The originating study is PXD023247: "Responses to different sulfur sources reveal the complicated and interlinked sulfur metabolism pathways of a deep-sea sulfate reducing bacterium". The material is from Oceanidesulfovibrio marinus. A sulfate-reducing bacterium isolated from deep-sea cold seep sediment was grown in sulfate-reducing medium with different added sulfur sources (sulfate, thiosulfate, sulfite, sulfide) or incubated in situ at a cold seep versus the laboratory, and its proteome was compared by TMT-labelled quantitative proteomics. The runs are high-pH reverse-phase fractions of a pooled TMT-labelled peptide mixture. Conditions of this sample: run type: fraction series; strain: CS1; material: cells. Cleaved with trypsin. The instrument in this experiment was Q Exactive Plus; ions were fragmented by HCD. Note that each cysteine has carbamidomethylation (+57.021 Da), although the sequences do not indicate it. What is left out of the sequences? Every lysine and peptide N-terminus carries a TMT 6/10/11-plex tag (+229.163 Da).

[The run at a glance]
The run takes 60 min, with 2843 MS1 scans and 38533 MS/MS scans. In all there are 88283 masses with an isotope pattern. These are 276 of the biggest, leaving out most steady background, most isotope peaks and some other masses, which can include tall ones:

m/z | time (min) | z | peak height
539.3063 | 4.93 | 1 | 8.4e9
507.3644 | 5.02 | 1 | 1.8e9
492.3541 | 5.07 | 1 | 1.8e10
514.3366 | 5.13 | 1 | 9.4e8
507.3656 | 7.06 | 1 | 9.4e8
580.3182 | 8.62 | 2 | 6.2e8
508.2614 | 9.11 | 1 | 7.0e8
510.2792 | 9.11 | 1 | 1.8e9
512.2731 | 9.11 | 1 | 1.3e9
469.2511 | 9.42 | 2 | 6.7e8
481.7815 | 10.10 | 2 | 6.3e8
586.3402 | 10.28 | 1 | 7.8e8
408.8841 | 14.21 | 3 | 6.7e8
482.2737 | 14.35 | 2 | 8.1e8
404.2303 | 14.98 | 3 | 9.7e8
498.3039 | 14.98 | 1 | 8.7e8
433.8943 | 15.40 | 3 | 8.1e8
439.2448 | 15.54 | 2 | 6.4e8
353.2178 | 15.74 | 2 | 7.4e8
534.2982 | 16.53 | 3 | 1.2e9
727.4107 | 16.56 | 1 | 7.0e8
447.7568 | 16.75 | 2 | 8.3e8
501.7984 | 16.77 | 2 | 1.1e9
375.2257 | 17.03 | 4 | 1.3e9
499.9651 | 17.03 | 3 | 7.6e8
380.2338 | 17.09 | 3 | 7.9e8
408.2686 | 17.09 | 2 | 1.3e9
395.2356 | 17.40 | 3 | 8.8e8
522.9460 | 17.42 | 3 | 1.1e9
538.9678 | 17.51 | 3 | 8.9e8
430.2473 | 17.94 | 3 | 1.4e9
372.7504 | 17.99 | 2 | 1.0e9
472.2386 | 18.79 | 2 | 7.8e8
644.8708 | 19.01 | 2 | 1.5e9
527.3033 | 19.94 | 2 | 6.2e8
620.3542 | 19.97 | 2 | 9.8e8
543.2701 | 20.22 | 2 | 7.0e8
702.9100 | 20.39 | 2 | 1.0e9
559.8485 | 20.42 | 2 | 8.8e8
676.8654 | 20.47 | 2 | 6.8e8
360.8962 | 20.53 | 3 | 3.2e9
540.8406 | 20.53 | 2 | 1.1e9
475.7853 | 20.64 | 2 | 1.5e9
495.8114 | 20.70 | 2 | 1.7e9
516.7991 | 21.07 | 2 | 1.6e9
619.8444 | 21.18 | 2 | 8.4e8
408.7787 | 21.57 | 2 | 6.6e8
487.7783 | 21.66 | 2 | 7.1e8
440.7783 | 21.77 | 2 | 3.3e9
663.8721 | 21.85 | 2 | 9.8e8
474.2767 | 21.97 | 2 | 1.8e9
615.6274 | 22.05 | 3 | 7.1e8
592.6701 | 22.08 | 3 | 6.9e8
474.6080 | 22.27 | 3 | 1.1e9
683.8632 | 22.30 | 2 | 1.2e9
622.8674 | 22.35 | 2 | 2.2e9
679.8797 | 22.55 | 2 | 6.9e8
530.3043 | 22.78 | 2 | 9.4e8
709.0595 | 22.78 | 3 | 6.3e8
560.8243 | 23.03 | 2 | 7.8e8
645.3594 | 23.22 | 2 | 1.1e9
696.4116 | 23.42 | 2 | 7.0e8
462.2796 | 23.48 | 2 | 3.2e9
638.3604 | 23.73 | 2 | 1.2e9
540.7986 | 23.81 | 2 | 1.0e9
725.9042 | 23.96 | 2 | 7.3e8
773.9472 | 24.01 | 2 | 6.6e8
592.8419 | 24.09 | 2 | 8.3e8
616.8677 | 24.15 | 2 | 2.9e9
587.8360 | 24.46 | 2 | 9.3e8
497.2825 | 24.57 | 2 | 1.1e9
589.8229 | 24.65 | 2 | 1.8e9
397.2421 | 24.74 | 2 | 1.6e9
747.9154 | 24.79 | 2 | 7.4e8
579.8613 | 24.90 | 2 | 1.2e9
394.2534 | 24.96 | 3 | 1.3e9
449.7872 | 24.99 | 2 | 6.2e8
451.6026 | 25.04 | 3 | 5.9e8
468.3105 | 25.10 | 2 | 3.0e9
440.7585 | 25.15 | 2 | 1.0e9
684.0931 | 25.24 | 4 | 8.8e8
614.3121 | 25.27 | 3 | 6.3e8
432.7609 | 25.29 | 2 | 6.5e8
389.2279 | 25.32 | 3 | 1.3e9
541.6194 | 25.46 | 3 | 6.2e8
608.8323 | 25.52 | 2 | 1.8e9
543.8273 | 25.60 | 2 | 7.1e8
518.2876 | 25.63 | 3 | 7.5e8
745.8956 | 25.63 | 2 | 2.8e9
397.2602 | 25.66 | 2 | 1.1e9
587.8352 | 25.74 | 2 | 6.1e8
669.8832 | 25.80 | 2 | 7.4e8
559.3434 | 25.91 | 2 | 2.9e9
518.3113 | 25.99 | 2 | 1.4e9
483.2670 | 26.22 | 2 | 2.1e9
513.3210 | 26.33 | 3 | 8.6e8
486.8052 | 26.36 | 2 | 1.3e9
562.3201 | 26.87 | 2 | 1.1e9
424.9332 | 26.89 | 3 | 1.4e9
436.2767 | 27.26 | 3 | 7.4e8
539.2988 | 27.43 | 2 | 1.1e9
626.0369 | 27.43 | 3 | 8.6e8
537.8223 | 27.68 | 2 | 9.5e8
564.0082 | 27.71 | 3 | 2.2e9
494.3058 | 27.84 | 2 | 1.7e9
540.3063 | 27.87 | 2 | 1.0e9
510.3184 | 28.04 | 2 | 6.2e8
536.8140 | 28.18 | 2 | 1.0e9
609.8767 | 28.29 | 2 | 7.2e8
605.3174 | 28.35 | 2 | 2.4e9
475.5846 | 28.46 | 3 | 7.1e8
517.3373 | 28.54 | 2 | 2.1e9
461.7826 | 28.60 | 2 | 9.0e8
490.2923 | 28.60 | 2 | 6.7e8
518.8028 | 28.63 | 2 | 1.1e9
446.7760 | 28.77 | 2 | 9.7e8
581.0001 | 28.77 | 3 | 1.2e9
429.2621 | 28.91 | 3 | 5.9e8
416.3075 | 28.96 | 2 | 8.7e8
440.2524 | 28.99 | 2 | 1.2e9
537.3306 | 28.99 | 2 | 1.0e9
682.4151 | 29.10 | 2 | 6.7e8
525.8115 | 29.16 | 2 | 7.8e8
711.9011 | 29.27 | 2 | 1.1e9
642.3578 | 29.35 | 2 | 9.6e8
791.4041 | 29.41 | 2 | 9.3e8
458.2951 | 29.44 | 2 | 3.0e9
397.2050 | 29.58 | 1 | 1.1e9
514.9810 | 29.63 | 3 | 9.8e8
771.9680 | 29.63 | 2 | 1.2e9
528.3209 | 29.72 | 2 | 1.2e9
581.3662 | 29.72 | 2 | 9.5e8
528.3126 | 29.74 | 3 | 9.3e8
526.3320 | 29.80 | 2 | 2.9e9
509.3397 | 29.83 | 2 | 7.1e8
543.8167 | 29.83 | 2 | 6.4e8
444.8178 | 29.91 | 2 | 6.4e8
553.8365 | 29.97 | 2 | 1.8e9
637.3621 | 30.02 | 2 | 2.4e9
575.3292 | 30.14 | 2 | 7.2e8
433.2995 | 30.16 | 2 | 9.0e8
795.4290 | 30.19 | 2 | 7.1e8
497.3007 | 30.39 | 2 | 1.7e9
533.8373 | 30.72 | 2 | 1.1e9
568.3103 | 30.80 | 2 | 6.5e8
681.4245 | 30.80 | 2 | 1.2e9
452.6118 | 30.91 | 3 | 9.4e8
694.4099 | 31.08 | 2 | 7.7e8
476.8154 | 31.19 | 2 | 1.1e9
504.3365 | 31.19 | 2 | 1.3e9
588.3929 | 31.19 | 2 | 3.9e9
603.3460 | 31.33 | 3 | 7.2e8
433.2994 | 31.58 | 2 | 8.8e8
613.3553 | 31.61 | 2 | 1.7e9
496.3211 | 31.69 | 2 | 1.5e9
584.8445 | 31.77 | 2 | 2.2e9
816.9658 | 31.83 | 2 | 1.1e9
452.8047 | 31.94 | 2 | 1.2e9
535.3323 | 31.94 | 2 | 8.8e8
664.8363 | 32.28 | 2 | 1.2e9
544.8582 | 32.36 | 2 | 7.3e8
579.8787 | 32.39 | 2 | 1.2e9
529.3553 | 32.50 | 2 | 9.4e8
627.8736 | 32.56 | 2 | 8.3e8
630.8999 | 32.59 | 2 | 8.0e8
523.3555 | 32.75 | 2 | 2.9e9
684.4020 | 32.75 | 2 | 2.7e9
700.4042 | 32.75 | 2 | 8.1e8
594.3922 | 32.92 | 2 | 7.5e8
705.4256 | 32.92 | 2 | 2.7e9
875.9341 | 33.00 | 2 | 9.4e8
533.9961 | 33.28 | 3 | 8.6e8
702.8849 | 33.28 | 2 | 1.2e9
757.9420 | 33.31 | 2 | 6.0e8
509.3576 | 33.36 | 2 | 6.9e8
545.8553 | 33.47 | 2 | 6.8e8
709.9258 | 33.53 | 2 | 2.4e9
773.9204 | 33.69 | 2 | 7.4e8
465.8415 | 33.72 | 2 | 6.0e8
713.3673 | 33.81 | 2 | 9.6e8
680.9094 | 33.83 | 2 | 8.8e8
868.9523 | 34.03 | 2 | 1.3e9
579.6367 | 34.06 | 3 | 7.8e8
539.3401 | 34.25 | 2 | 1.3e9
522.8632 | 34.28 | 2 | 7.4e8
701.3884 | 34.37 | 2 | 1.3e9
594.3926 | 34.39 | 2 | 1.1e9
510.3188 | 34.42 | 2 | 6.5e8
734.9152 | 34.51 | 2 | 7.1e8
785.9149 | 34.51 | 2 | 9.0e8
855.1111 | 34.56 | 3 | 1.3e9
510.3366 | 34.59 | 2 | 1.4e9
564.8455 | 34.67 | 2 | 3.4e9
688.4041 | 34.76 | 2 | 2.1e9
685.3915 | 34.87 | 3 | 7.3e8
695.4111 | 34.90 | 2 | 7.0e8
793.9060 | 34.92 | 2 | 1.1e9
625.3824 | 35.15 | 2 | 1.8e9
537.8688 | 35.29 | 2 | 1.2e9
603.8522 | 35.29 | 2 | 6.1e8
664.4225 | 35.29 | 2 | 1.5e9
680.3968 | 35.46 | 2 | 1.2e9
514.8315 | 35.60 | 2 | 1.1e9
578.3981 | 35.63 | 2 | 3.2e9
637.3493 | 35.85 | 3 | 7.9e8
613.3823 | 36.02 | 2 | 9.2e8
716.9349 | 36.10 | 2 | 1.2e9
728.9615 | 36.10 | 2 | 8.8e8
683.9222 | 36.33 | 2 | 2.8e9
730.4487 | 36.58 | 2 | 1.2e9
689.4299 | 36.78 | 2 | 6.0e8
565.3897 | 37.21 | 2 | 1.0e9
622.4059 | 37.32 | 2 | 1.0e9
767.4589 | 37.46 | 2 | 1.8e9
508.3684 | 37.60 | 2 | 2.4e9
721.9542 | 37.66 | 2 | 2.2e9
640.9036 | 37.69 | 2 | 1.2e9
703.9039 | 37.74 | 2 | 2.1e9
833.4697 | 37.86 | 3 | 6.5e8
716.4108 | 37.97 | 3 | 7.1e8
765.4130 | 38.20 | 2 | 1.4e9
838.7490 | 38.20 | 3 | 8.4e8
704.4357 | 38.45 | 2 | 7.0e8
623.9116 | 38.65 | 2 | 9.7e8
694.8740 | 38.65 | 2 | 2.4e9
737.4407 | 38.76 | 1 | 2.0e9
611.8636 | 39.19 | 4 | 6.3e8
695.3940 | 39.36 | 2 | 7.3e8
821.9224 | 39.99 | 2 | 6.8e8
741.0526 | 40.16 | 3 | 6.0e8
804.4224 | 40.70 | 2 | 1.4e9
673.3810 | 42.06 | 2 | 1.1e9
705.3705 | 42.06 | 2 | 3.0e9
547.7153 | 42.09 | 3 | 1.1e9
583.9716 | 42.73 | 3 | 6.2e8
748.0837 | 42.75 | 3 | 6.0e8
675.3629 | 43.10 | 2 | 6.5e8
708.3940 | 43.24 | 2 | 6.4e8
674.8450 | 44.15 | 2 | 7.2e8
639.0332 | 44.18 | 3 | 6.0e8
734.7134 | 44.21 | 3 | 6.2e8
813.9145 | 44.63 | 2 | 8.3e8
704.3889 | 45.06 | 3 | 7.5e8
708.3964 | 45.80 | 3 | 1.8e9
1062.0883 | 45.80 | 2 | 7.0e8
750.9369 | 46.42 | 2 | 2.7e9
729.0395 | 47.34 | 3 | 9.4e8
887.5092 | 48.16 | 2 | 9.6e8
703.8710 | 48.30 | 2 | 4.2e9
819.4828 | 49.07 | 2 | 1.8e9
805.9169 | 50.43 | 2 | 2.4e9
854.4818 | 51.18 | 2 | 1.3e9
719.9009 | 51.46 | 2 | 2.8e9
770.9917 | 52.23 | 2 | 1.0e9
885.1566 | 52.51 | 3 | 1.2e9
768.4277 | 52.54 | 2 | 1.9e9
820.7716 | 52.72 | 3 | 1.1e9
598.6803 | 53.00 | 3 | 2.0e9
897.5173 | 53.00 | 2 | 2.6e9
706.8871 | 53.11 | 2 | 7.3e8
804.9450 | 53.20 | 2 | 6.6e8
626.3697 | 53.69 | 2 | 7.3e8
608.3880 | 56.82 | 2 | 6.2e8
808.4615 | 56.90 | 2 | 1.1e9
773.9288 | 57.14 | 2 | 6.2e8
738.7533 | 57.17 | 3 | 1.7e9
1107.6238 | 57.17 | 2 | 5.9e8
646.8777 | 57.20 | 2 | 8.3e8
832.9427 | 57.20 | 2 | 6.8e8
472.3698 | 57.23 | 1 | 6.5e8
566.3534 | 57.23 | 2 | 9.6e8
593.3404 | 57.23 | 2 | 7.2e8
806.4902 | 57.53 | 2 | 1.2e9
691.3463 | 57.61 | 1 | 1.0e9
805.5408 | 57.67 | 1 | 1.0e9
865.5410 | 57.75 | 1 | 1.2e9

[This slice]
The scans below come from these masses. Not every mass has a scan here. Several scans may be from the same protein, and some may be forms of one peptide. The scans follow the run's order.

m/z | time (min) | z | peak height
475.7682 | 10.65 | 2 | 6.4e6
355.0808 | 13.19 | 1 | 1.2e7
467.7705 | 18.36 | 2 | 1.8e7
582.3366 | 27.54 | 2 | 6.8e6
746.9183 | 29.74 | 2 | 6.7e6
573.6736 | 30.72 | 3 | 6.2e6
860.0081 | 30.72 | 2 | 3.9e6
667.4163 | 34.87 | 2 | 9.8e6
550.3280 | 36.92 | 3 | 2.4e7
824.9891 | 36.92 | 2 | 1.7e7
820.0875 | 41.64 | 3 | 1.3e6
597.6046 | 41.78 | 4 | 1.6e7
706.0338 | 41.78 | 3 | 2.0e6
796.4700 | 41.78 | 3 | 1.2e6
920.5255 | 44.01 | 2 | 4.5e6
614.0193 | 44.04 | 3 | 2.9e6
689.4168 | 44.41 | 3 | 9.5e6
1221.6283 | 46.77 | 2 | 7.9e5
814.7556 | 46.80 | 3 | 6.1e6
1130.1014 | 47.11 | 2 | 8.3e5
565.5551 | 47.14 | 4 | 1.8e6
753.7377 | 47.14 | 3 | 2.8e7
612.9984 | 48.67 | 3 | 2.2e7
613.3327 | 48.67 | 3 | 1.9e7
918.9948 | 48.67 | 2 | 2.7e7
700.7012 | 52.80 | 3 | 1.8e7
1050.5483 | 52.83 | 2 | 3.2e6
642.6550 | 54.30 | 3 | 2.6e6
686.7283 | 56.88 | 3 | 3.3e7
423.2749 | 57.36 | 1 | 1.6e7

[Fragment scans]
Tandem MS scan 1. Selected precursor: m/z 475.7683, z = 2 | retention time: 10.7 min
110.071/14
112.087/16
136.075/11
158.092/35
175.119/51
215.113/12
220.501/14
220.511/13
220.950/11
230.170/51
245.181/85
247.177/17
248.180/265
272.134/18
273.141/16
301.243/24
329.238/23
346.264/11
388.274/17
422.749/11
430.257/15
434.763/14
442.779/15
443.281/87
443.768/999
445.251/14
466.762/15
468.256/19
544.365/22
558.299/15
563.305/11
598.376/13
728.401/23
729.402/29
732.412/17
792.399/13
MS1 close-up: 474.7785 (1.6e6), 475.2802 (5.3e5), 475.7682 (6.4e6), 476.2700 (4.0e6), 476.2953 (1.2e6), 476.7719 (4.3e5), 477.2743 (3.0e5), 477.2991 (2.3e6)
Peak annotations: R-NH3 immonium at 112.087; y1-NH3 at 158.092; y1 at 175.119; y2-NH3 at 215.113; cleaved tag at 230.170; y3-NH3 at 272.134; a1 at 301.243; b1 at 329.238; a2 at 388.274; precursor-CH4SO 2+ at 443.768; precursor-H2O 2+ at 466.762; y6-CH4SO at 558.299; b3 at 563.305; b4-CH4SO at 598.376
Best candidate: VSM(ox)VGGR
Estimated confidence: probable, 90%
Other possibilities: n/a

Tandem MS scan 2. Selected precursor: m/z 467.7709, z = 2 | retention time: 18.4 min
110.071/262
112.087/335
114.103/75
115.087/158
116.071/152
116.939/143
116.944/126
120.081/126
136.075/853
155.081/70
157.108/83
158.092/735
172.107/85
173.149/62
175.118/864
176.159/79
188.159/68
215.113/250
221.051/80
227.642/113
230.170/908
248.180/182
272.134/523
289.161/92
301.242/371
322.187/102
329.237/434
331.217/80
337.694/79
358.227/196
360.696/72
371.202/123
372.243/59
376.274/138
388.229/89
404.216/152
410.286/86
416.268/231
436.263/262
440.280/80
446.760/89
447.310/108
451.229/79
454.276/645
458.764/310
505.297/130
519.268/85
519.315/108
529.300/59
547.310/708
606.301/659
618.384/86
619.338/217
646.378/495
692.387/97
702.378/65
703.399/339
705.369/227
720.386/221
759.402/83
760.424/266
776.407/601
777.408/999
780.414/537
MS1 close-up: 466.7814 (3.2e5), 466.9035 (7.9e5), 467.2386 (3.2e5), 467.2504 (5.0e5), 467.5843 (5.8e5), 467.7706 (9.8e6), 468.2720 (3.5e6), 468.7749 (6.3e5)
Against scan 1, the neutral mass is about 15.99 Da lighter. Shared peaks include scan 1's b1 and y1. Shifted by that mass: that scan's b3 to 547.310.
Peak annotations: R-NH3 immonium at 112.087; y1-H2O at 157.108; y1-NH3 at 158.092; y1 at 175.118; y2-NH3 at 215.113; cleaved tag at 230.170; y3-NH3 at 272.134; y3 at 289.161; a1 at 301.242; b1 at 329.237; y4-NH3 at 371.202; y4 at 388.229; b2 at 416.268; precursor-H2O 2+ at 458.764; y5 at 519.268; a3 at 519.315; b3-H2O at 529.300; b3 at 547.310; y6 at 606.301; a4 at 618.384; b4 at 646.378; b5 at 703.399; b6 at 760.424
Best candidate: VSMVGGR
Estimated confidence: secure, 99%
Other possibilities: n/a

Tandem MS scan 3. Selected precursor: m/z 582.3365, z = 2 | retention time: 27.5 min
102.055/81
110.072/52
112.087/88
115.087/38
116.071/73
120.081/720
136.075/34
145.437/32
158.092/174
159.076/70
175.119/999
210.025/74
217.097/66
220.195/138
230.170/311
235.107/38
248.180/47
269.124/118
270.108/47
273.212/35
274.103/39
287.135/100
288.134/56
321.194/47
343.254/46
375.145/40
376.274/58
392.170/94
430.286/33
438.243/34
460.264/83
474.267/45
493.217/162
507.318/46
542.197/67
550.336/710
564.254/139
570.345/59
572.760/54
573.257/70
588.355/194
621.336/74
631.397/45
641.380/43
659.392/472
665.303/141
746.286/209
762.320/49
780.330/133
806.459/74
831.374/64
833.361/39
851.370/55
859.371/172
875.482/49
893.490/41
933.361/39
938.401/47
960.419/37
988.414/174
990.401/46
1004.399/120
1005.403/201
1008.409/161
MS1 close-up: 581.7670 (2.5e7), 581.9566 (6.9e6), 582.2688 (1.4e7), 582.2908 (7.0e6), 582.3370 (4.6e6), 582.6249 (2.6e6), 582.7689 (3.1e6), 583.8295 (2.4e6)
Peak annotations: E immonium at 102.055; R-NH3 immonium at 112.087; y1-NH3 at 158.092; y1 at 175.119; cleaved tag at 230.170; y2-NH3 at 287.135; b2 at 430.286; precursor-CH4SO 2+ at 550.336
Best candidate: VTIIGM(ox)ER
Estimated confidence: probable, 90%
Other possibilities: n/a

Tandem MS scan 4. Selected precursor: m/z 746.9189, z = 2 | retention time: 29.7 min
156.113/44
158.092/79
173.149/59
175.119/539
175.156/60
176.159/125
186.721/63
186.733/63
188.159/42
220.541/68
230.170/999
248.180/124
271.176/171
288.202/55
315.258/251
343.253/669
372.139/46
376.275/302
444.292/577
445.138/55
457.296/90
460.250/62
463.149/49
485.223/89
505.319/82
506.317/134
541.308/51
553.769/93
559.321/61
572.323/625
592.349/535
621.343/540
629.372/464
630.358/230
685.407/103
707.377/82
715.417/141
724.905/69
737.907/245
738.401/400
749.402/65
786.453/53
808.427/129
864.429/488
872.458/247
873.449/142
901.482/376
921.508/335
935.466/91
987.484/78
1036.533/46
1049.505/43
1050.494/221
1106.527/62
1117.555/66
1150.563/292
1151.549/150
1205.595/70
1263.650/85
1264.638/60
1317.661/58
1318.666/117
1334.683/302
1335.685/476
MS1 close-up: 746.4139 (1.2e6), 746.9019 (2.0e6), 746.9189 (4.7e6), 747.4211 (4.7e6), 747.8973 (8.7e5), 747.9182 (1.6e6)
Peak annotations: cleaved tag at 230.170; a1 at 315.258; b1 at 343.253; y1 at 376.275; b2 at 457.296; y2 at 505.319; b3 at 572.323; y3 at 592.349; b4 at 685.407; y4 at 707.377; precursor-H2O 2+ at 737.907; precursor-NH3 2+ at 738.401; b5 at 786.453; y5 at 808.427; b6 at 901.482; y6 at 921.508; y7 at 1036.533; b8 at 1117.555
Best candidate: LNDLTDSEK
Estimated confidence: secure, 99%
Other possibilities: n/a

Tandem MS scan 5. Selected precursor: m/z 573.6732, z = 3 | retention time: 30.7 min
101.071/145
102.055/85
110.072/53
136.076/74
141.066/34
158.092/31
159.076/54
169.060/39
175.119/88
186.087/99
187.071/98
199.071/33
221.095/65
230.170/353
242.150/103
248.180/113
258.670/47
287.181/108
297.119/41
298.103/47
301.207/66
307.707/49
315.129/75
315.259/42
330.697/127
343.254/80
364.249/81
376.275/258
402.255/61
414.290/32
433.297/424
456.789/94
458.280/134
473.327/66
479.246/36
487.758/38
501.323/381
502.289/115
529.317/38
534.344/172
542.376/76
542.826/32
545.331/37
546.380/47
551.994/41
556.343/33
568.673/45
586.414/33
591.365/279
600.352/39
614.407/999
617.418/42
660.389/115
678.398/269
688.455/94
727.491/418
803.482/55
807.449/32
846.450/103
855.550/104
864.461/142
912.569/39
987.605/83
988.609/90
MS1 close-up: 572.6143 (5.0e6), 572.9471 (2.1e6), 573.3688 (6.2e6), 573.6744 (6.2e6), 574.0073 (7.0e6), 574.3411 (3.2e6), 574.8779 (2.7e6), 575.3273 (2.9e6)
Peak annotations: Q immonium at 101.071; E immonium at 102.055; GT-H2O internal at 141.066; QG-CO internal at 158.092; GT internal at 159.076; GE-H2O internal at 169.060; QG internal at 186.087; GE internal at 187.071; cleaved tag at 230.170; IQ internal at 242.150; y3-H2O 2+ at 258.670; y4-H2O 2+ at 287.181; QGE-H2O internal at 297.119; b1 at 301.207; QGE internal at 315.129; y5-H2O 2+ at 330.697; y1 at 376.275; b2 at 402.255; y2 at 433.297; a3 at 473.327; y8-H2O 2+ at 487.758; b3 at 501.323; y3 at 534.344; a4 at 586.414; y4 at 591.365; b4 at 614.407; y5-H2O at 660.389; y5 at 678.398; b5 at 727.491; y7-H2O at 846.450; b6 at 855.550; y7 at 864.461; b7 at 912.569
Best candidate: ATVLIQGESGTGK
Estimated confidence: secure, 99%
Other possibilities: n/a

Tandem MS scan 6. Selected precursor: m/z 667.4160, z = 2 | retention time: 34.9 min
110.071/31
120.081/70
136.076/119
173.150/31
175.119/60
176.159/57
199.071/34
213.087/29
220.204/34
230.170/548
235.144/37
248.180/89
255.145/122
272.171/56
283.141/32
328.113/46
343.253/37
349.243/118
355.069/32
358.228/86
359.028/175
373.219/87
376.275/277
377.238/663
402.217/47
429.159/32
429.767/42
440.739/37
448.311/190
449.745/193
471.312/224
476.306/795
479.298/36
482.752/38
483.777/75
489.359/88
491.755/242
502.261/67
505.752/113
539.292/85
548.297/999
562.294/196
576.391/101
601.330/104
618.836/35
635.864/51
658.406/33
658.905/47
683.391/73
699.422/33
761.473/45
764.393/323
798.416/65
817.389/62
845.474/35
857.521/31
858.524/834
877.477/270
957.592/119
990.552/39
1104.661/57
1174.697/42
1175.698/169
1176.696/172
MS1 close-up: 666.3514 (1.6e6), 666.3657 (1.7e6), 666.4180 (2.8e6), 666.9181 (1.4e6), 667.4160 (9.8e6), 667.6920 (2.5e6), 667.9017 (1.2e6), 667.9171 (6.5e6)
Peak annotations: F immonium at 120.081; cleaved tag at 230.170; PGQ internal at 283.141; a1 at 349.243; y1 at 376.275; b1 at 377.238; y6 2+ at 429.767; a2 at 448.311; b2 at 476.306; y7 2+ at 479.298; y2 at 489.359; y3 at 576.391; precursor-H2O 2+ at 658.406; precursor-NH3 2+ at 658.905; y5 at 761.473; b6 at 845.474; y6 at 858.524; y7 at 957.592
Best candidate: FVPGQSLK
Estimated confidence: secure, 99%
Other possibilities: n/a

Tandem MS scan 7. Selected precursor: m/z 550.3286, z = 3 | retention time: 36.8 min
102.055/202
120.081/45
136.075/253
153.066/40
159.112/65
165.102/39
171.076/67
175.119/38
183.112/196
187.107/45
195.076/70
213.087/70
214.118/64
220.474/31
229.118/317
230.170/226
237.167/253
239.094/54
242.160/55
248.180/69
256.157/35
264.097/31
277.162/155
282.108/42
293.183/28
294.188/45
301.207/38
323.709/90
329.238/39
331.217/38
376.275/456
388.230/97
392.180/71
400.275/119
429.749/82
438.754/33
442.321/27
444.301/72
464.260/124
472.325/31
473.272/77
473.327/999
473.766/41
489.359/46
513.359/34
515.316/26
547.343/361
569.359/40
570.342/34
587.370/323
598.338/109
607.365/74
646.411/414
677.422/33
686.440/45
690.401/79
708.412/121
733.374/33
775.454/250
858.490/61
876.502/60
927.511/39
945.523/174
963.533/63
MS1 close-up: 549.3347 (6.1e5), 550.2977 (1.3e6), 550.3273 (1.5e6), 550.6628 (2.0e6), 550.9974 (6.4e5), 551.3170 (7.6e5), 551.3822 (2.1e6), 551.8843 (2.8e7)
Peak annotations: E immonium at 102.055; F immonium at 120.081; SV-CO internal at 159.112; SV internal at 187.107; VN internal at 214.118; VE internal at 229.118; cleaved tag at 230.170; y2 2+ at 237.167; y3 2+ at 294.188; b1 at 301.207; y1 at 376.275; b2 at 400.275; y2 at 473.327; b3 at 547.343; y3-H2O at 569.359; y3-NH3 at 570.342; y3 at 587.370; b4 at 646.411; y4 at 686.440; b5 at 775.454; b6-H2O at 858.490; b6 at 876.502; b7-H2O at 945.523; b7 at 963.533
Best candidate: AVFVETSVNPK
Estimated confidence: secure, 99%
Other possibilities: n/a

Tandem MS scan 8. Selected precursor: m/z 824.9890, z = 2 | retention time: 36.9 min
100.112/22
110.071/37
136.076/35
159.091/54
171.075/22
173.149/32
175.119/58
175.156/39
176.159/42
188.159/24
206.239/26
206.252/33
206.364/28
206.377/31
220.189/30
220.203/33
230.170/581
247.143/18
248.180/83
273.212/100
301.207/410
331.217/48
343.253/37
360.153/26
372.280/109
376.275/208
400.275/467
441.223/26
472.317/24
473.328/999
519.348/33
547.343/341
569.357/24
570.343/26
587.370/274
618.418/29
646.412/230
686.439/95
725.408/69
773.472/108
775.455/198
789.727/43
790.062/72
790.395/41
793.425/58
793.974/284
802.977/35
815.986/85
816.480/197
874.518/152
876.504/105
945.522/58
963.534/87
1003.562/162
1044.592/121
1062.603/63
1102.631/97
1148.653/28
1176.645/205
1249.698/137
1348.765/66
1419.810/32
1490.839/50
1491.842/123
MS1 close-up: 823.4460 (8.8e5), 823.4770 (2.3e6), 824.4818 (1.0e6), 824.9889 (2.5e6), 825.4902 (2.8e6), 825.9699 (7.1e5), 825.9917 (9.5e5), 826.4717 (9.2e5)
The same neutral mass as scan 7, in a different charge state and at about the same time. Recurring here: that scan's b4, b5, b6, b7, y1, y2, y3 and y4.
Peak annotations: cleaved tag at 230.170; VF internal at 247.143; a1 at 273.212; b1 at 301.207; a2 at 372.280; y1 at 376.275; b2 at 400.275; y2 at 473.328; a3 at 519.348; b3 at 547.343; y3-H2O at 569.357; y3-NH3 at 570.343; y3 at 587.370; a4 at 618.418; b4 at 646.412; y4 at 686.439; y5 at 773.472; b5 at 775.455; precursor-H2O 2+ at 815.986; precursor-NH3 2+ at 816.480; y6 at 874.518; b6 at 876.504; b7-H2O at 945.522; b7 at 963.534; y7 at 1003.562; b8-H2O at 1044.592; b8 at 1062.603; y8 at 1102.631; a9 at 1148.653; b9 at 1176.645; y9 at 1249.698; y10 at 1348.765
Best candidate: AVFVETSVNPK
Estimated confidence: secure, 99%
Other possibilities: n/a

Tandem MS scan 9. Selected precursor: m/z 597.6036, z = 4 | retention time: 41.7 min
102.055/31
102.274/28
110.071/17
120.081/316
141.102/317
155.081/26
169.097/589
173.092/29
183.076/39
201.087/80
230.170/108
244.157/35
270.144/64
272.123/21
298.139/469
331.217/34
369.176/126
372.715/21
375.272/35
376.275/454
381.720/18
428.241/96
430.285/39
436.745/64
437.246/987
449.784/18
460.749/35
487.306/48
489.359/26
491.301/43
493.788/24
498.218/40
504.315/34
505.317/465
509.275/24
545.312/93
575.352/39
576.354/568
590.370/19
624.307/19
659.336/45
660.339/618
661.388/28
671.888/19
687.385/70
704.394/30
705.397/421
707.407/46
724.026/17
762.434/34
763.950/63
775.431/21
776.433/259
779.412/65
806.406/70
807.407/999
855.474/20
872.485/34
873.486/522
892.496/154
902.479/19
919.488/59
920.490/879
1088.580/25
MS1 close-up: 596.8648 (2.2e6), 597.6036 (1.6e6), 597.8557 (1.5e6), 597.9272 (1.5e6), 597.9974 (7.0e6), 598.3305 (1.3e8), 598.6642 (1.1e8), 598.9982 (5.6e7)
Peak annotations: E immonium at 102.055; H immonium at 110.071; F immonium at 120.081; cleaved tag at 230.170; y1 at 376.275; y2 at 489.359; b4 at 661.388; y7 2+ at 671.888; y8 2+ at 707.407; b5 at 762.434; y9 2+ at 763.950
Best candidate: FGLNTVLADDKHELK
Estimated confidence: probable, 90%
Other possibilities: n/a

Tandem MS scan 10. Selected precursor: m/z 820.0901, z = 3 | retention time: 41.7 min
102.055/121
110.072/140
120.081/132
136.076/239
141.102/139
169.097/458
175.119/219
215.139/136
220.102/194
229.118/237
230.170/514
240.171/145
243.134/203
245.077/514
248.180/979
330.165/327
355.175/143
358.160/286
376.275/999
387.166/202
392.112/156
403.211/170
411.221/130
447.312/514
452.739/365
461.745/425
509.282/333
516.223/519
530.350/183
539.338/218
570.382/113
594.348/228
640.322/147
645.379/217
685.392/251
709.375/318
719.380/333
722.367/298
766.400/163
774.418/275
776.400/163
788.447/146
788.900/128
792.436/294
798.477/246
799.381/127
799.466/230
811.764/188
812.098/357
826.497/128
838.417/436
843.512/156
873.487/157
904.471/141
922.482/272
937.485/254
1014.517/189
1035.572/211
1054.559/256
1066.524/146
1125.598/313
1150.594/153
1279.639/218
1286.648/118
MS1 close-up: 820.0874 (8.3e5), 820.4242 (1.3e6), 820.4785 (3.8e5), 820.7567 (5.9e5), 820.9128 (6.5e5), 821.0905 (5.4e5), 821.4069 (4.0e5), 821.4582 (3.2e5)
Peak annotations: E immonium at 102.055; Y immonium at 136.076; cleaved tag at 230.170; TLD internal at 330.165; LDE internal at 358.160; y1 at 376.275; EDM(ox) internal at 392.112; y2 at 447.312; y3-CH4SO at 530.350; y3 at 594.348; y4-CH4SO at 645.379; y4 at 709.375; b5 at 722.367; y5-CH4SO at 774.418; y5 at 838.417; y6-CH4SO at 873.487; b7-H2O at 904.471; b7 at 922.482; y6 at 937.485; b8 at 1035.572; y7 at 1066.524; b9 at 1150.594; b10 at 1279.639
Best candidate: YTGGNVTLDELEVEDM(ox)AK
Estimated confidence: secure, 99%
Other possibilities: n/a

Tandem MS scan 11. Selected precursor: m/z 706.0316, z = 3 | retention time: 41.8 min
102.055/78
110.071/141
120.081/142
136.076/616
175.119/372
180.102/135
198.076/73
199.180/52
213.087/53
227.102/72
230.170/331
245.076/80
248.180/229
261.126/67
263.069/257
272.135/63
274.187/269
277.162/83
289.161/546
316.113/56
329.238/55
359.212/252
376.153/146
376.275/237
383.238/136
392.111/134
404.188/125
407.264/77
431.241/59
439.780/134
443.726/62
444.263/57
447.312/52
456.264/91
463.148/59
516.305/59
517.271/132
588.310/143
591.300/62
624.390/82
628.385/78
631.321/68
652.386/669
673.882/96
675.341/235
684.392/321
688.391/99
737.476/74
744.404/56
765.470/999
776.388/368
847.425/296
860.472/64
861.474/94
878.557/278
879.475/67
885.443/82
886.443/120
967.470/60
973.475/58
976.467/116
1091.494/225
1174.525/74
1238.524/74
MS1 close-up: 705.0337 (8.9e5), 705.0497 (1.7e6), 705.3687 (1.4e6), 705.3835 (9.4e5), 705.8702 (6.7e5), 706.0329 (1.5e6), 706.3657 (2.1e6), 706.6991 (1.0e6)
Peak annotations: E immonium at 102.055; y1 at 175.119; cleaved tag at 230.170; DE internal at 245.076; IM(ox) internal at 261.126; M(ox)D internal at 263.069; y2-NH3 at 272.135; y2 at 289.161; DEA internal at 316.113; b1 at 359.212; IM(ox)D internal at 376.153; M(ox)DE internal at 392.111; y3 at 404.188; PPVL internal at 407.264; b2 at 456.264; M(ox)DEA internal at 463.148; y4 at 517.271; y5 at 588.310; a4 at 624.390; b4 at 652.386; y6 at 675.341; a5 at 737.476; b5 at 765.470; y7 at 776.388; y8 at 847.425; b6 at 878.557; y9 at 976.467; y10 at 1091.494; y11-CH4SO at 1174.525; y11 at 1238.524
Best candidate: EPPVLIM(ox)DEATSALDNR
Estimated confidence: secure, 99%
Other possibilities: n/a

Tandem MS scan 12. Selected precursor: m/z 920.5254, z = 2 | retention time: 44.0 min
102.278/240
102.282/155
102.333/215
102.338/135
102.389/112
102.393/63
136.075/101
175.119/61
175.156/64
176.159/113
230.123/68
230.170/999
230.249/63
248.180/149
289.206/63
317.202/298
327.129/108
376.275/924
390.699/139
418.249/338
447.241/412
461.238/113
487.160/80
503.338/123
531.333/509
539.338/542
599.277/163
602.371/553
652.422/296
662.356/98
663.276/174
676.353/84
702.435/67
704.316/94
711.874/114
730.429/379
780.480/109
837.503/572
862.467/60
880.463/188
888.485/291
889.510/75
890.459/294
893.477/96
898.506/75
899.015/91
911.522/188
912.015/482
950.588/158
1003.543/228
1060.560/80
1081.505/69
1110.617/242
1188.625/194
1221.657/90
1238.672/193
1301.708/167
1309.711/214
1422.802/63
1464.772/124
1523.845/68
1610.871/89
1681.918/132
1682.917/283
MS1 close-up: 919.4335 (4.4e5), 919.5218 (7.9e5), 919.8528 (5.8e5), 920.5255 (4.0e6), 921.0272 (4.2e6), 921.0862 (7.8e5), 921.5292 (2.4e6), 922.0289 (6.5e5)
Peak annotations: Y immonium at 136.075; cleaved tag at 230.170; a1 at 289.206; b1 at 317.202; y1 at 376.275; b2 at 418.249; a3 at 503.338; b3 at 531.333; y2 at 539.338; b4 at 602.371; y3 at 652.422; a5 at 702.435; b5 at 730.429; y4 at 780.480; y5 at 837.503; a6 at 862.467; b6 at 890.459; precursor-H2O 2+ at 911.522; precursor-NH3 2+ at 912.015; y6 at 950.588; b7 at 1003.543; b8 at 1060.560; y7 at 1110.617; b9 at 1188.625; y8-NH3 at 1221.657; y8 at 1238.672; b10 at 1301.708; y9 at 1309.711; y10 at 1422.802; b11 at 1464.772; y11 at 1523.845
Best candidate: STLAQCIGQLYK
Estimated confidence: secure, 99%
Other possibilities: n/a

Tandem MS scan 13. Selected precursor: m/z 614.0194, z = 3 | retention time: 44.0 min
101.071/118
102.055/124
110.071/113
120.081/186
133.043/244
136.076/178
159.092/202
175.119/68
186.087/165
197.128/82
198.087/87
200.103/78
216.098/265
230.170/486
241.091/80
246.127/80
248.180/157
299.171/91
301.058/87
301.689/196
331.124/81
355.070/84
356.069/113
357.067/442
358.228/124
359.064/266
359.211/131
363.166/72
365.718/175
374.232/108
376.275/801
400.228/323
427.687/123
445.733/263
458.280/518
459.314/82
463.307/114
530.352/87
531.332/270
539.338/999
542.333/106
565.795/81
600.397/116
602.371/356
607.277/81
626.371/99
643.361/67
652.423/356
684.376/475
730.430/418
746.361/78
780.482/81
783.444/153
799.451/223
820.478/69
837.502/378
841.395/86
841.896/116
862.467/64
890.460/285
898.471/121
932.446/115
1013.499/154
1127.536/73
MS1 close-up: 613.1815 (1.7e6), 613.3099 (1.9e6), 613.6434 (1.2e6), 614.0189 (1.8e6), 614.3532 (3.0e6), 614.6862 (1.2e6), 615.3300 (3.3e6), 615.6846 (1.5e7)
The same neutral mass as scan 12, in a different charge state and at about the same time. Shared peaks include that scan's b4, b5, b6, y1, y2, y3, y4 and y5.
Peak annotations: Q immonium at 101.071; C(cam) immonium at 133.043; Y immonium at 136.076; cleaved tag at 230.170; IGQ internal at 299.171; y1 at 376.275; b3 at 531.332; y2 at 539.338; b4 at 602.371; y3 at 652.423; b5 at 730.430; y4 at 780.482; y5-NH3 at 820.478; y5 at 837.502; a6 at 862.467; b6 at 890.460
Best candidate: STLAQCIGQLYK
Estimated confidence: secure, 99%
Other possibilities: n/a

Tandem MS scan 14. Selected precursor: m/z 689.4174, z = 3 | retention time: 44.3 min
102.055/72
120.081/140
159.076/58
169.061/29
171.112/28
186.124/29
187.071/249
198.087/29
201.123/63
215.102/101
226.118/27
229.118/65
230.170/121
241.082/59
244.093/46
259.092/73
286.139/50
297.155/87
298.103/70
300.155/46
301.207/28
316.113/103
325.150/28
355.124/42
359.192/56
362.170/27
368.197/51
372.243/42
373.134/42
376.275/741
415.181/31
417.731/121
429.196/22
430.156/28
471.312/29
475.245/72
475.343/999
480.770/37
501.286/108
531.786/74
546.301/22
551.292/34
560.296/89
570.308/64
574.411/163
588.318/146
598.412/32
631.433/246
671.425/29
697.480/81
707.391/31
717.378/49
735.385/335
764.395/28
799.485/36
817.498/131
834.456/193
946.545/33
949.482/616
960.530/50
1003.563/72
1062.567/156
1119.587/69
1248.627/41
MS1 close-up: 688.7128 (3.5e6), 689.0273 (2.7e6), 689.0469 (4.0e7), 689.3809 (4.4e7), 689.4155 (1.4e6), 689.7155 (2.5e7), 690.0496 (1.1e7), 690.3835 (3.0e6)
Peak annotations: no ion series assigned
Best candidate: none found
A peptide near this m/z would explain some peaks: AAESFVDLGEEGGVVK [z=3] - b2 at 372.243; y1 at 376.275; y2 at 475.343; b3 at 501.286; y3 at 574.411; b4 at 588.318; y4 at 631.433; b5 at 735.385; y6 at 817.498; b6 at 834.456; y7 at 946.545; b7 at 949.482; y8 at 1003.563; b8 at 1062.567; b9 at 1119.587; b10 at 1248.627

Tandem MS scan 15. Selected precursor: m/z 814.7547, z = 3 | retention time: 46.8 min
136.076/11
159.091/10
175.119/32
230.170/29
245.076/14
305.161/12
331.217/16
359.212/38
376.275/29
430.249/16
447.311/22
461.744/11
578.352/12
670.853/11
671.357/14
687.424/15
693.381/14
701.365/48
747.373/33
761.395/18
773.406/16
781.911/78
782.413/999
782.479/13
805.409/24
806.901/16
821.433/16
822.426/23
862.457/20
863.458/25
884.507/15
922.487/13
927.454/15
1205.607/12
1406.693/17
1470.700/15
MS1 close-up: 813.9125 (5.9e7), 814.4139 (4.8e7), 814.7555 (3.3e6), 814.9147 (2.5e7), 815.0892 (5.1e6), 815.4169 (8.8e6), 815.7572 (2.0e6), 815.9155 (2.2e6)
Relative to scan 10, this peptide measures about 16.01 Da lighter. Shared peaks include that scan's b7, y1 and y2. Moved by the same mass: scan 10's y3 to 578.352, y4 to 693.381, y5 to 822.426.
Peak annotations: Y immonium at 136.076; cleaved tag at 230.170; y1 at 376.275; y2 at 447.311; y3 at 578.352; y4 at 693.381; b6 at 821.433; y5 at 822.426; b7 at 922.487
Best candidate: YTGGNVTLDELEVEDMAK
Estimated confidence: probable, 90%
Other possibilities: n/a

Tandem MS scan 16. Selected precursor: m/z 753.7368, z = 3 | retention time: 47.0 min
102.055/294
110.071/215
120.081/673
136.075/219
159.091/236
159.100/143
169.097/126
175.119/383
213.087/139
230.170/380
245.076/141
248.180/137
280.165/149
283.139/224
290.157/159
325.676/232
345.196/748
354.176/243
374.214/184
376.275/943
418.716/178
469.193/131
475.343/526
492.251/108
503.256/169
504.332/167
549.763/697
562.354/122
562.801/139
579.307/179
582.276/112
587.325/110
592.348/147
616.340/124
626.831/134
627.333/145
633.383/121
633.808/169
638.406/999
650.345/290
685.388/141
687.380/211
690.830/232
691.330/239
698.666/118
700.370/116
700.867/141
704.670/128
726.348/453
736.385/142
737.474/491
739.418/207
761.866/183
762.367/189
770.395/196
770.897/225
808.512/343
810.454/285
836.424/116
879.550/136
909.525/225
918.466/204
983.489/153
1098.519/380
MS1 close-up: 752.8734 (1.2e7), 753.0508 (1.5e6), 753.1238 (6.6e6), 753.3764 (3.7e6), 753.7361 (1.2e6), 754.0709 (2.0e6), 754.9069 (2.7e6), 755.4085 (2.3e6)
Peak annotations: H immonium at 110.071; F immonium at 120.081; Y immonium at 136.075; W immonium at 159.091; PA internal at 169.097; DP internal at 213.087; cleaved tag at 230.170; PAN internal at 283.139; b3 2+ at 290.157; b4 2+ at 325.676; b1 at 345.196; PANA internal at 354.176; y1 at 376.275; b5 2+ at 418.716; y2 at 475.343; b6 2+ at 492.251; b7 2+ at 549.763; b3 at 579.307; b9 2+ at 633.808; y3 at 638.406; b4 at 650.345; b10 2+ at 690.830; b10 2+ isotope at 691.330; b11 2+ at 726.348; y4 at 737.474; b12 2+ at 761.866; b12 2+ isotope at 762.367; y5 at 808.512; b5 at 836.424; y6 at 879.550; b6 at 983.489; b7 at 1098.519
Best candidate: DPHAWFDPANAAVYVK
Estimated confidence: secure, 99%
Other possibilities: n/a
Another precursor seems to contribute: TVEDALHQAGFASFEEQTEALEAQR [z=4] - y1 at 175.119; y3 at 374.214; y4 at 503.256; y5 at 616.340; y6 at 687.380

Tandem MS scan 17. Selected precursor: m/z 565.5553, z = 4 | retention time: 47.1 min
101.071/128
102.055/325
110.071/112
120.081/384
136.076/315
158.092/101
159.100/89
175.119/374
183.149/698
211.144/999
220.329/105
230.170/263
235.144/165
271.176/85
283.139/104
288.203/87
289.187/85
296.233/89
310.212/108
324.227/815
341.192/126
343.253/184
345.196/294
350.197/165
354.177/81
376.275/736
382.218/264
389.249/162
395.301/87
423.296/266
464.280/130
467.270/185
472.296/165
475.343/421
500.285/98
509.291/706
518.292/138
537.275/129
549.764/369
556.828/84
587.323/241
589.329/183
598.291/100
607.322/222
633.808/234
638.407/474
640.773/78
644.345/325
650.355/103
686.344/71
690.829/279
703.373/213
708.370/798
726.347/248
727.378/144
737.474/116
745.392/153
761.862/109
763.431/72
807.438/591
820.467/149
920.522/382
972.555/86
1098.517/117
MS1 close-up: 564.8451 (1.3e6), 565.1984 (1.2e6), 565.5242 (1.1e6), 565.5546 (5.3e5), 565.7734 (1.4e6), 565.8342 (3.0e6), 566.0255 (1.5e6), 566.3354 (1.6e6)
Same neutral mass as scan 16, in a different charge state and at about the same time. Recurring here: scan 16's b9 2+, b10 2+, b11 2+, b12 2+, y1, y2, y3 and y4.
Peak annotations: H immonium at 110.071; F immonium at 120.081; Y immonium at 136.076; cleaved tag at 230.170; PAN internal at 283.139; b1 at 345.196; PANA internal at 354.177; y1 at 376.275; y2 at 475.343; b7 2+ at 549.764; b8 2+ at 598.291; b9 2+ at 633.808; y3 at 638.407; b10 2+ at 690.829; b11 2+ at 726.347; y4 at 737.474; b12 2+ at 761.862; b7 at 1098.517
Best candidate: DPHAWFDPANAAVYVK
Estimated confidence: secure, 99%
Other possibilities: n/a

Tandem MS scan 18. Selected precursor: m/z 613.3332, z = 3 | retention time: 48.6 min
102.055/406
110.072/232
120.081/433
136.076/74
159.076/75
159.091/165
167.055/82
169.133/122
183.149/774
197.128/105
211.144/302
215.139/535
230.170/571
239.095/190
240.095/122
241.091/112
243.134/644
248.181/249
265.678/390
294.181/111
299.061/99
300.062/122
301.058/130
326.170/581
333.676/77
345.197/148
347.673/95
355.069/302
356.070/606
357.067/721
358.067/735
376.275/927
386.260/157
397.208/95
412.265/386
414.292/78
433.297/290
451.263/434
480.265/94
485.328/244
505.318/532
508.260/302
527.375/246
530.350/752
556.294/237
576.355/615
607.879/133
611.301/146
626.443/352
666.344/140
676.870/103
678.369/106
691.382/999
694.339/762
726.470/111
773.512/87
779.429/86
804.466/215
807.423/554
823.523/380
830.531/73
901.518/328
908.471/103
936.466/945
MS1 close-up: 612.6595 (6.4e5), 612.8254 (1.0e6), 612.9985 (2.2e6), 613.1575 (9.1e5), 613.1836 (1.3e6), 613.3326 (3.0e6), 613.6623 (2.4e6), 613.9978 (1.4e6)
Peak annotations: E immonium at 102.055; Y immonium at 136.076; W immonium at 159.091; cleaved tag at 230.170; PLD internal at 326.170; b1 at 345.197; y1 at 376.275; PLDA internal at 397.208; y6 2+ at 451.263; a2 at 480.265; y2 at 505.318; b2 at 508.260; y3 at 576.355; a3 at 666.344; y4 at 691.382; b3 at 694.339; a4 at 779.429; y5 at 804.466; b4 at 807.423; y6 at 901.518; a5 at 908.471; b5 at 936.466
Best candidate: DYWLEPLDAEK with an M+1 precursor
Estimated confidence: secure, 99%
Other possibilities: n/a

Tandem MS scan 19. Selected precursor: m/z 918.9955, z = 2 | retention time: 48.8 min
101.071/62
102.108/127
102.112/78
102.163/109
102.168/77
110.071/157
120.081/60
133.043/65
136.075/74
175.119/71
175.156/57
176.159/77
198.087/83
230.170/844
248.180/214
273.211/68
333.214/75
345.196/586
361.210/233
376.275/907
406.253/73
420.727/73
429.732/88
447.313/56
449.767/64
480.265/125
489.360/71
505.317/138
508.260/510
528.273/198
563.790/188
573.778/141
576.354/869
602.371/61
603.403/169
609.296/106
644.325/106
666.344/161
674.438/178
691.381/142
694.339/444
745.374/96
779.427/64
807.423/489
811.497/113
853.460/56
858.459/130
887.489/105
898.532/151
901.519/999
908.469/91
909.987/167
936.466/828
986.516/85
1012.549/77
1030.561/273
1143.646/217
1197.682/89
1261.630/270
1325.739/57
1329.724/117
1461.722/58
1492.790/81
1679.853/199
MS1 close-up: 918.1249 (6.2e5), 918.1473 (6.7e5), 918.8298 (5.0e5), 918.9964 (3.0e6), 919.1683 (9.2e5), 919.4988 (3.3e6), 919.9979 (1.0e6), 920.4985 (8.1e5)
Peak annotations: Y immonium at 136.075; cleaved tag at 230.170; b1 at 345.196; y1 at 376.275; a2 at 480.265; y2 at 505.317; b2 at 508.260; y3 at 576.354; a3 at 666.344; y4 at 691.381; b3 at 694.339; a4 at 779.427; b4 at 807.423; y6 at 901.519; a5 at 908.469; precursor-H2O 2+ at 909.987; b5 at 936.466; y7-H2O at 1012.549; y7 at 1030.561; y8 at 1143.646; b8 at 1261.630; y9 at 1329.724; y10 at 1492.790
Best candidate: DYWLEPLDAEK
Estimated confidence: secure, 99%
Other possibilities: n/a
Another precursor seems to contribute: MPADTLQCALVQAEVSHANIK [z=3] - y2 at 489.360; y3 at 603.403; b4 at 644.325; y4 at 674.438; b5 at 745.374; y5 at 811.497; b6 at 858.459; y6 at 898.532; b7 at 986.516; y9 at 1197.682; y10 at 1325.739

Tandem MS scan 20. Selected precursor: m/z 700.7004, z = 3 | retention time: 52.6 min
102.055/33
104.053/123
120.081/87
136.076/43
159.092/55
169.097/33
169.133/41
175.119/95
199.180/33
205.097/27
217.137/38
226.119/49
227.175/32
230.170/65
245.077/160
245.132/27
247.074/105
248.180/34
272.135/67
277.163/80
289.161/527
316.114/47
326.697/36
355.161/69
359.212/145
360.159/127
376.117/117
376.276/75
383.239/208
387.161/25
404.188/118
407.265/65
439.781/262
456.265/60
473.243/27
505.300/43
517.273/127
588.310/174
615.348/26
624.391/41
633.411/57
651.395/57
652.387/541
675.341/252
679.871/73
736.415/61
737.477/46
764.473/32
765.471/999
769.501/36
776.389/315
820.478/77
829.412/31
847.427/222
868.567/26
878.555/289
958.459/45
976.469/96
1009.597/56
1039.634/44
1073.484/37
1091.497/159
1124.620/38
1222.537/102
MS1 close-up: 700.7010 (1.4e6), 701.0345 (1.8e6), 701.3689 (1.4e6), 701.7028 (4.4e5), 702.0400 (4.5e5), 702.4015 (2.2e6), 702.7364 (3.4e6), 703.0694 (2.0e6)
Relative to scan 11, this peptide measures about 15.99 Da lighter. Shared peaks include scan 11's y3, y4, y5, y6, y7, y8, y9 and y10. Shifted by that mass: scan 11's y11 to 1222.537.
Peak annotations: E immonium at 102.055; M immonium at 104.053; y1 at 175.119; LI-CO internal at 199.180; IM-CO internal at 217.137; LI internal at 227.175; cleaved tag at 230.170; DE internal at 245.077; IM internal at 245.132; MD internal at 247.074; y2-NH3 at 272.135; y2 at 289.161; DEA internal at 316.114; b1 at 359.212; IMD internal at 360.159; MDE internal at 376.117; y3-NH3 at 387.161; y3 at 404.188; PPVL internal at 407.265; b2 at 456.265; LIMD internal at 473.243; y4 at 517.273; y5 at 588.310; a4 at 624.391; b4 at 652.387; y6 at 675.341; a5 at 737.477; b5 at 765.471; y7 at 776.389; y8-H2O at 829.412; y8 at 847.427; b6 at 878.555; y9-H2O at 958.459; y9 at 976.469; b7 at 1009.597; y10-H2O at 1073.484; y10 at 1091.497; b8 at 1124.620; y11 at 1222.537
Best candidate: EPPVLIMDEATSALDNR
Estimated confidence: secure, 99%
Other possibilities: n/a

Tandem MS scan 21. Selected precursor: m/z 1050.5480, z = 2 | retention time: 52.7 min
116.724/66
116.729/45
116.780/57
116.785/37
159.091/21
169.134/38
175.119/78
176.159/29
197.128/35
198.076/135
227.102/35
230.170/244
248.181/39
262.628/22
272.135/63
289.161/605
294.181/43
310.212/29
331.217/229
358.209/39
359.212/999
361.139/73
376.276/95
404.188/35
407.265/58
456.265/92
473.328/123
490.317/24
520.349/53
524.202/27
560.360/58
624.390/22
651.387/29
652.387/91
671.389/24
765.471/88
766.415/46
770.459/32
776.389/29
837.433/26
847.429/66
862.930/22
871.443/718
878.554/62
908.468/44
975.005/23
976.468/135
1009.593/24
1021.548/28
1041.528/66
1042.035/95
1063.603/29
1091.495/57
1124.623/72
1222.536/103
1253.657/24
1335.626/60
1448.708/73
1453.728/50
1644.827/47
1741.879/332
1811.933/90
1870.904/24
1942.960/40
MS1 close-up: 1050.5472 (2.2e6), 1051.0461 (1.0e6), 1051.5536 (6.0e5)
The same neutral mass as scan 20, at another charge and at about the same time. Recurring here: that scan's y1, y2, y3, y7, y8, y9, y10 and y11.
Peak annotations: PV-CO internal at 169.134; y1 at 175.119; PV internal at 197.128; cleaved tag at 230.170; y2-NH3 at 272.135; y2 at 289.161; PPV internal at 294.181; PVL internal at 310.212; a1 at 331.217; b1 at 359.212; y3 at 404.188; PPVL internal at 407.265; b2 at 456.265; PPVLI internal at 520.349; a4 at 624.390; PPVLIM internal at 651.387; b4 at 652.387; b5 at 765.471; y7 at 776.389; y8 at 847.429; y16-NH3 2+ at 862.930; y16 2+ at 871.443; b6 at 878.554; y9 at 976.468; b7 at 1009.593; precursor-NH3 2+ at 1042.035; y10 at 1091.495; b8 at 1124.623; y11 at 1222.536; b9 at 1253.657; y12 at 1335.626; y13 at 1448.708; y15 at 1644.827; y16 at 1741.879; b15 at 1811.933
Best candidate: EPPVLIMDEATSALDNR
Estimated confidence: secure, 99%
Other possibilities: n/a

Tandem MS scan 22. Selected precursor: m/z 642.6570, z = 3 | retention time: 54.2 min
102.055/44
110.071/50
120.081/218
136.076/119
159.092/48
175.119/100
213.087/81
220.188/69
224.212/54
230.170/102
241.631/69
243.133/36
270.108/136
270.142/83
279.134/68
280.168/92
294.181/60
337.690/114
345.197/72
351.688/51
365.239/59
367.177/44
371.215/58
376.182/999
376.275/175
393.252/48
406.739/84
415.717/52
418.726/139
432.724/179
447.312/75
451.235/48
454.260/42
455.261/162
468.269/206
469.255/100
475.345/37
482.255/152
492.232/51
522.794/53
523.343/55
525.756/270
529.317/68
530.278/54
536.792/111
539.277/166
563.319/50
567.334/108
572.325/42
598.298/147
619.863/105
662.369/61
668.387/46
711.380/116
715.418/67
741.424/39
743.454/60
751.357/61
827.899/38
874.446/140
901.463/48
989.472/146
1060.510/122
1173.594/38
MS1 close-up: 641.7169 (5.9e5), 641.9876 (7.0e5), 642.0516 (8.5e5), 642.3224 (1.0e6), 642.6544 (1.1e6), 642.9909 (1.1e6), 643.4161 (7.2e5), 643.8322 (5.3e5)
Peak annotations: E immonium at 102.055; H immonium at 110.071; F immonium at 120.081; Y immonium at 136.076; y1 at 175.119; PD internal at 213.087; cleaved tag at 230.170; b2 2+ at 241.631; LE internal at 243.133; GPD internal at 270.108; b3 2+ at 270.142; b1 at 345.197; b5-H2O 2+ at 367.177; b5 2+ at 376.182; b6 2+ at 432.724; a2 at 454.260; y3 at 469.255; b2 at 482.255; b8 2+ at 525.756; b3 at 539.277; y4 at 598.298; y5 at 711.380; b5 at 751.357; y6 at 874.446; y7 at 989.472; y8 at 1060.510; y9 at 1173.594
Best candidate: DHGPDLADYLEFFR with an M+2 precursor
Estimated confidence: secure, 99%
Other possibilities: n/a

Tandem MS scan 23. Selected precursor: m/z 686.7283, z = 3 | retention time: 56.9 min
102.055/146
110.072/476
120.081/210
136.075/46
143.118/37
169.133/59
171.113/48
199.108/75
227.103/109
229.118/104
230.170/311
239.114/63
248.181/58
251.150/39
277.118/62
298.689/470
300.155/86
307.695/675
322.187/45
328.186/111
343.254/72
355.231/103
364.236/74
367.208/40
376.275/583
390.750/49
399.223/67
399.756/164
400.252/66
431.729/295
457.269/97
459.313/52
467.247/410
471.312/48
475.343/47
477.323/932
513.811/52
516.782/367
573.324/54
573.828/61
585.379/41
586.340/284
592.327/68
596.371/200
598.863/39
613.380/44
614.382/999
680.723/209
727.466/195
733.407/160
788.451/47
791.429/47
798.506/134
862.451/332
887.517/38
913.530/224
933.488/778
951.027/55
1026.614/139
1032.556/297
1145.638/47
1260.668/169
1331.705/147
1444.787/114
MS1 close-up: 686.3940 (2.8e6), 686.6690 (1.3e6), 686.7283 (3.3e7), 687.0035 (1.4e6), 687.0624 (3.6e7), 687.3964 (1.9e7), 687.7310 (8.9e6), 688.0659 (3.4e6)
Peak annotations: E immonium at 102.055; H immonium at 110.072; F immonium at 120.081; AV-CO internal at 143.118; AV internal at 171.113; LD internal at 229.118; cleaved tag at 230.170; HT internal at 239.114; IH internal at 251.150; FE internal at 277.118; y3-H2O 2+ at 298.689; EAV internal at 300.155; y3 2+ at 307.695; AIH internal at 322.187; VLD internal at 328.186; b1 at 343.254; y4-H2O 2+ at 355.231; y4 2+ at 364.236; y1 at 376.275; y5-H2O 2+ at 390.750; AVLD internal at 399.223; y5 2+ at 399.756; y6 2+ at 457.269; y2-H2O at 459.313; b3 at 471.312; y2 at 477.323; y7 2+ at 513.811; b4 at 586.340; y3-H2O at 596.371; y9 2+ at 598.863; y3 at 614.382; precursor-H2O 3+ at 680.723; y4 at 727.466; b5 at 733.407; b13 2+ at 791.429; y5 at 798.506; b6 at 862.451; y6 at 913.530; b7 at 933.488; y7 at 1026.614; b8 at 1032.556; b9 at 1145.638; b10 at 1260.668; b11 at 1331.705; b12 at 1444.787
Best candidate: LGADFEAVLDAIHTK
Estimated confidence: secure, 99%
Other possibilities: n/a

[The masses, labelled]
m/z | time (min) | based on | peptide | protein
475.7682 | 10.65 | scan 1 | VSM(ox)VGGR | fusA
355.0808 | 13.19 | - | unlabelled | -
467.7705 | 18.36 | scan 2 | VSMVGGR | fusA
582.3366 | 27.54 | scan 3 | VTIIGM(ox)ER | fusA
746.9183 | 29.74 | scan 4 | LNDLTDSEK | ABC transporter ATP-binding protein (A0A6P1ZK92)
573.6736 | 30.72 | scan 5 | ATVLIQGESGTGK | Sigma-54-dependent Fis family transcriptional regulator (A0A6P1ZLG8)
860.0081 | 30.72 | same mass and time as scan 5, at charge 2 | ATVLIQGESGTGK | Sigma-54-dependent Fis family transcriptional regulator (A0A6P1ZLG8)
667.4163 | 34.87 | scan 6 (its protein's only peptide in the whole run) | FVPGQSLK | Flippase-like domain-containing protein (A0A6P1ZJH4) (rests on one peptide)
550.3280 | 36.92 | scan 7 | AVFVETSVNPK | ABC transporter substrate-binding protein (A0A6P1ZQC5)
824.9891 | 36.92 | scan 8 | AVFVETSVNPK | ABC transporter substrate-binding protein (A0A6P1ZQC5)
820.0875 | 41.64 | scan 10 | YTGGNVTLDELEVEDM(ox)AK | ABC transporter ATP-binding protein (A0A6P1ZK92)
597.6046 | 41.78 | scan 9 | FGLNTVLADDKHELK | ABC transporter ATP-binding protein (A0A6P1ZK92)
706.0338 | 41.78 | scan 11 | EPPVLIM(ox)DEATSALDNR | ABC transporter ATP-binding protein (A0A6P1ZK92)
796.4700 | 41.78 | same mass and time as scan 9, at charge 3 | FGLNTVLADDKHELK | ABC transporter ATP-binding protein (A0A6P1ZK92)
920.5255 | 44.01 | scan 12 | STLAQCIGQLYK | ABC transporter ATP-binding protein (A0A6P1ZK92)
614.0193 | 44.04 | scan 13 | STLAQCIGQLYK | ABC transporter ATP-binding protein (A0A6P1ZK92)
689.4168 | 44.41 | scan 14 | unlabelled | -
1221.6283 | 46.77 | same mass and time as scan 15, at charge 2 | YTGGNVTLDELEVEDMAK | ABC transporter ATP-binding protein (A0A6P1ZK92)
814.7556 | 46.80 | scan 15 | YTGGNVTLDELEVEDMAK | ABC transporter ATP-binding protein (A0A6P1ZK92)
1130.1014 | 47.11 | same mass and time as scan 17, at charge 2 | DPHAWFDPANAAVYVK | ABC transporter substrate-binding protein (A0A6P1ZQC5)
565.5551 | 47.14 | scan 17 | DPHAWFDPANAAVYVK | ABC transporter substrate-binding protein (A0A6P1ZQC5)
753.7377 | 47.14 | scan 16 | DPHAWFDPANAAVYVK | ABC transporter substrate-binding protein (A0A6P1ZQC5)
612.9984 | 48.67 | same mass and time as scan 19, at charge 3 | DYWLEPLDAEK | Sigma-54-dependent Fis family transcriptional regulator (A0A6P1ZLG8)
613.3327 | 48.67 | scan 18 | DYWLEPLDAEK with an M+1 precursor | Sigma-54-dependent Fis family transcriptional regulator (A0A6P1ZLG8)
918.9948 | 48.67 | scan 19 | DYWLEPLDAEK | Sigma-54-dependent Fis family transcriptional regulator (A0A6P1ZLG8)
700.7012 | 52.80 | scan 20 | EPPVLIMDEATSALDNR | ABC transporter ATP-binding protein (A0A6P1ZK92)
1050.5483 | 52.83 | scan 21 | EPPVLIMDEATSALDNR | ABC transporter ATP-binding protein (A0A6P1ZK92)
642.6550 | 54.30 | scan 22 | DHGPDLADYLEFFR with an M+2 precursor | ABC transporter ATP-binding protein (A0A6P1ZK92)
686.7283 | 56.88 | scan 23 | LGADFEAVLDAIHTK | fusA
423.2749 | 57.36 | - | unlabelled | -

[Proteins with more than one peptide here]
- Scans 1, 2, 3 and 23: 3 peptides of Elongation factor G (fusA, A0A6P1ZMF2). These scans cover residues 143-157, 319-325 and 566-573 of its 683 residues.
- Scans 4, 9, 10, 11, 12, 13, 15, 20, 21 and 22: 6 peptides of ABC transporter ATP-binding protein (DQK91_04925, A0A6P1ZK92). These scans cover residues 377-406, 479-493, 506-519, 617-625 and 756-772 of its 841 residues.
- Scans 5, 18 and 19: 2 peptides of Sigma-54-dependent Fis family transcriptional regulator (DQK91_01625, A0A6P1ZLG8). These scans cover residues 101-111 and 160-172 of its 479 residues.
- Scans 7, 8, 16 and 17: 2 peptides of ABC transporter substrate-binding protein (DQK91_02325, A0A6P1ZQC5). These scans cover residues 129-144 and 252-262 of its 317 residues.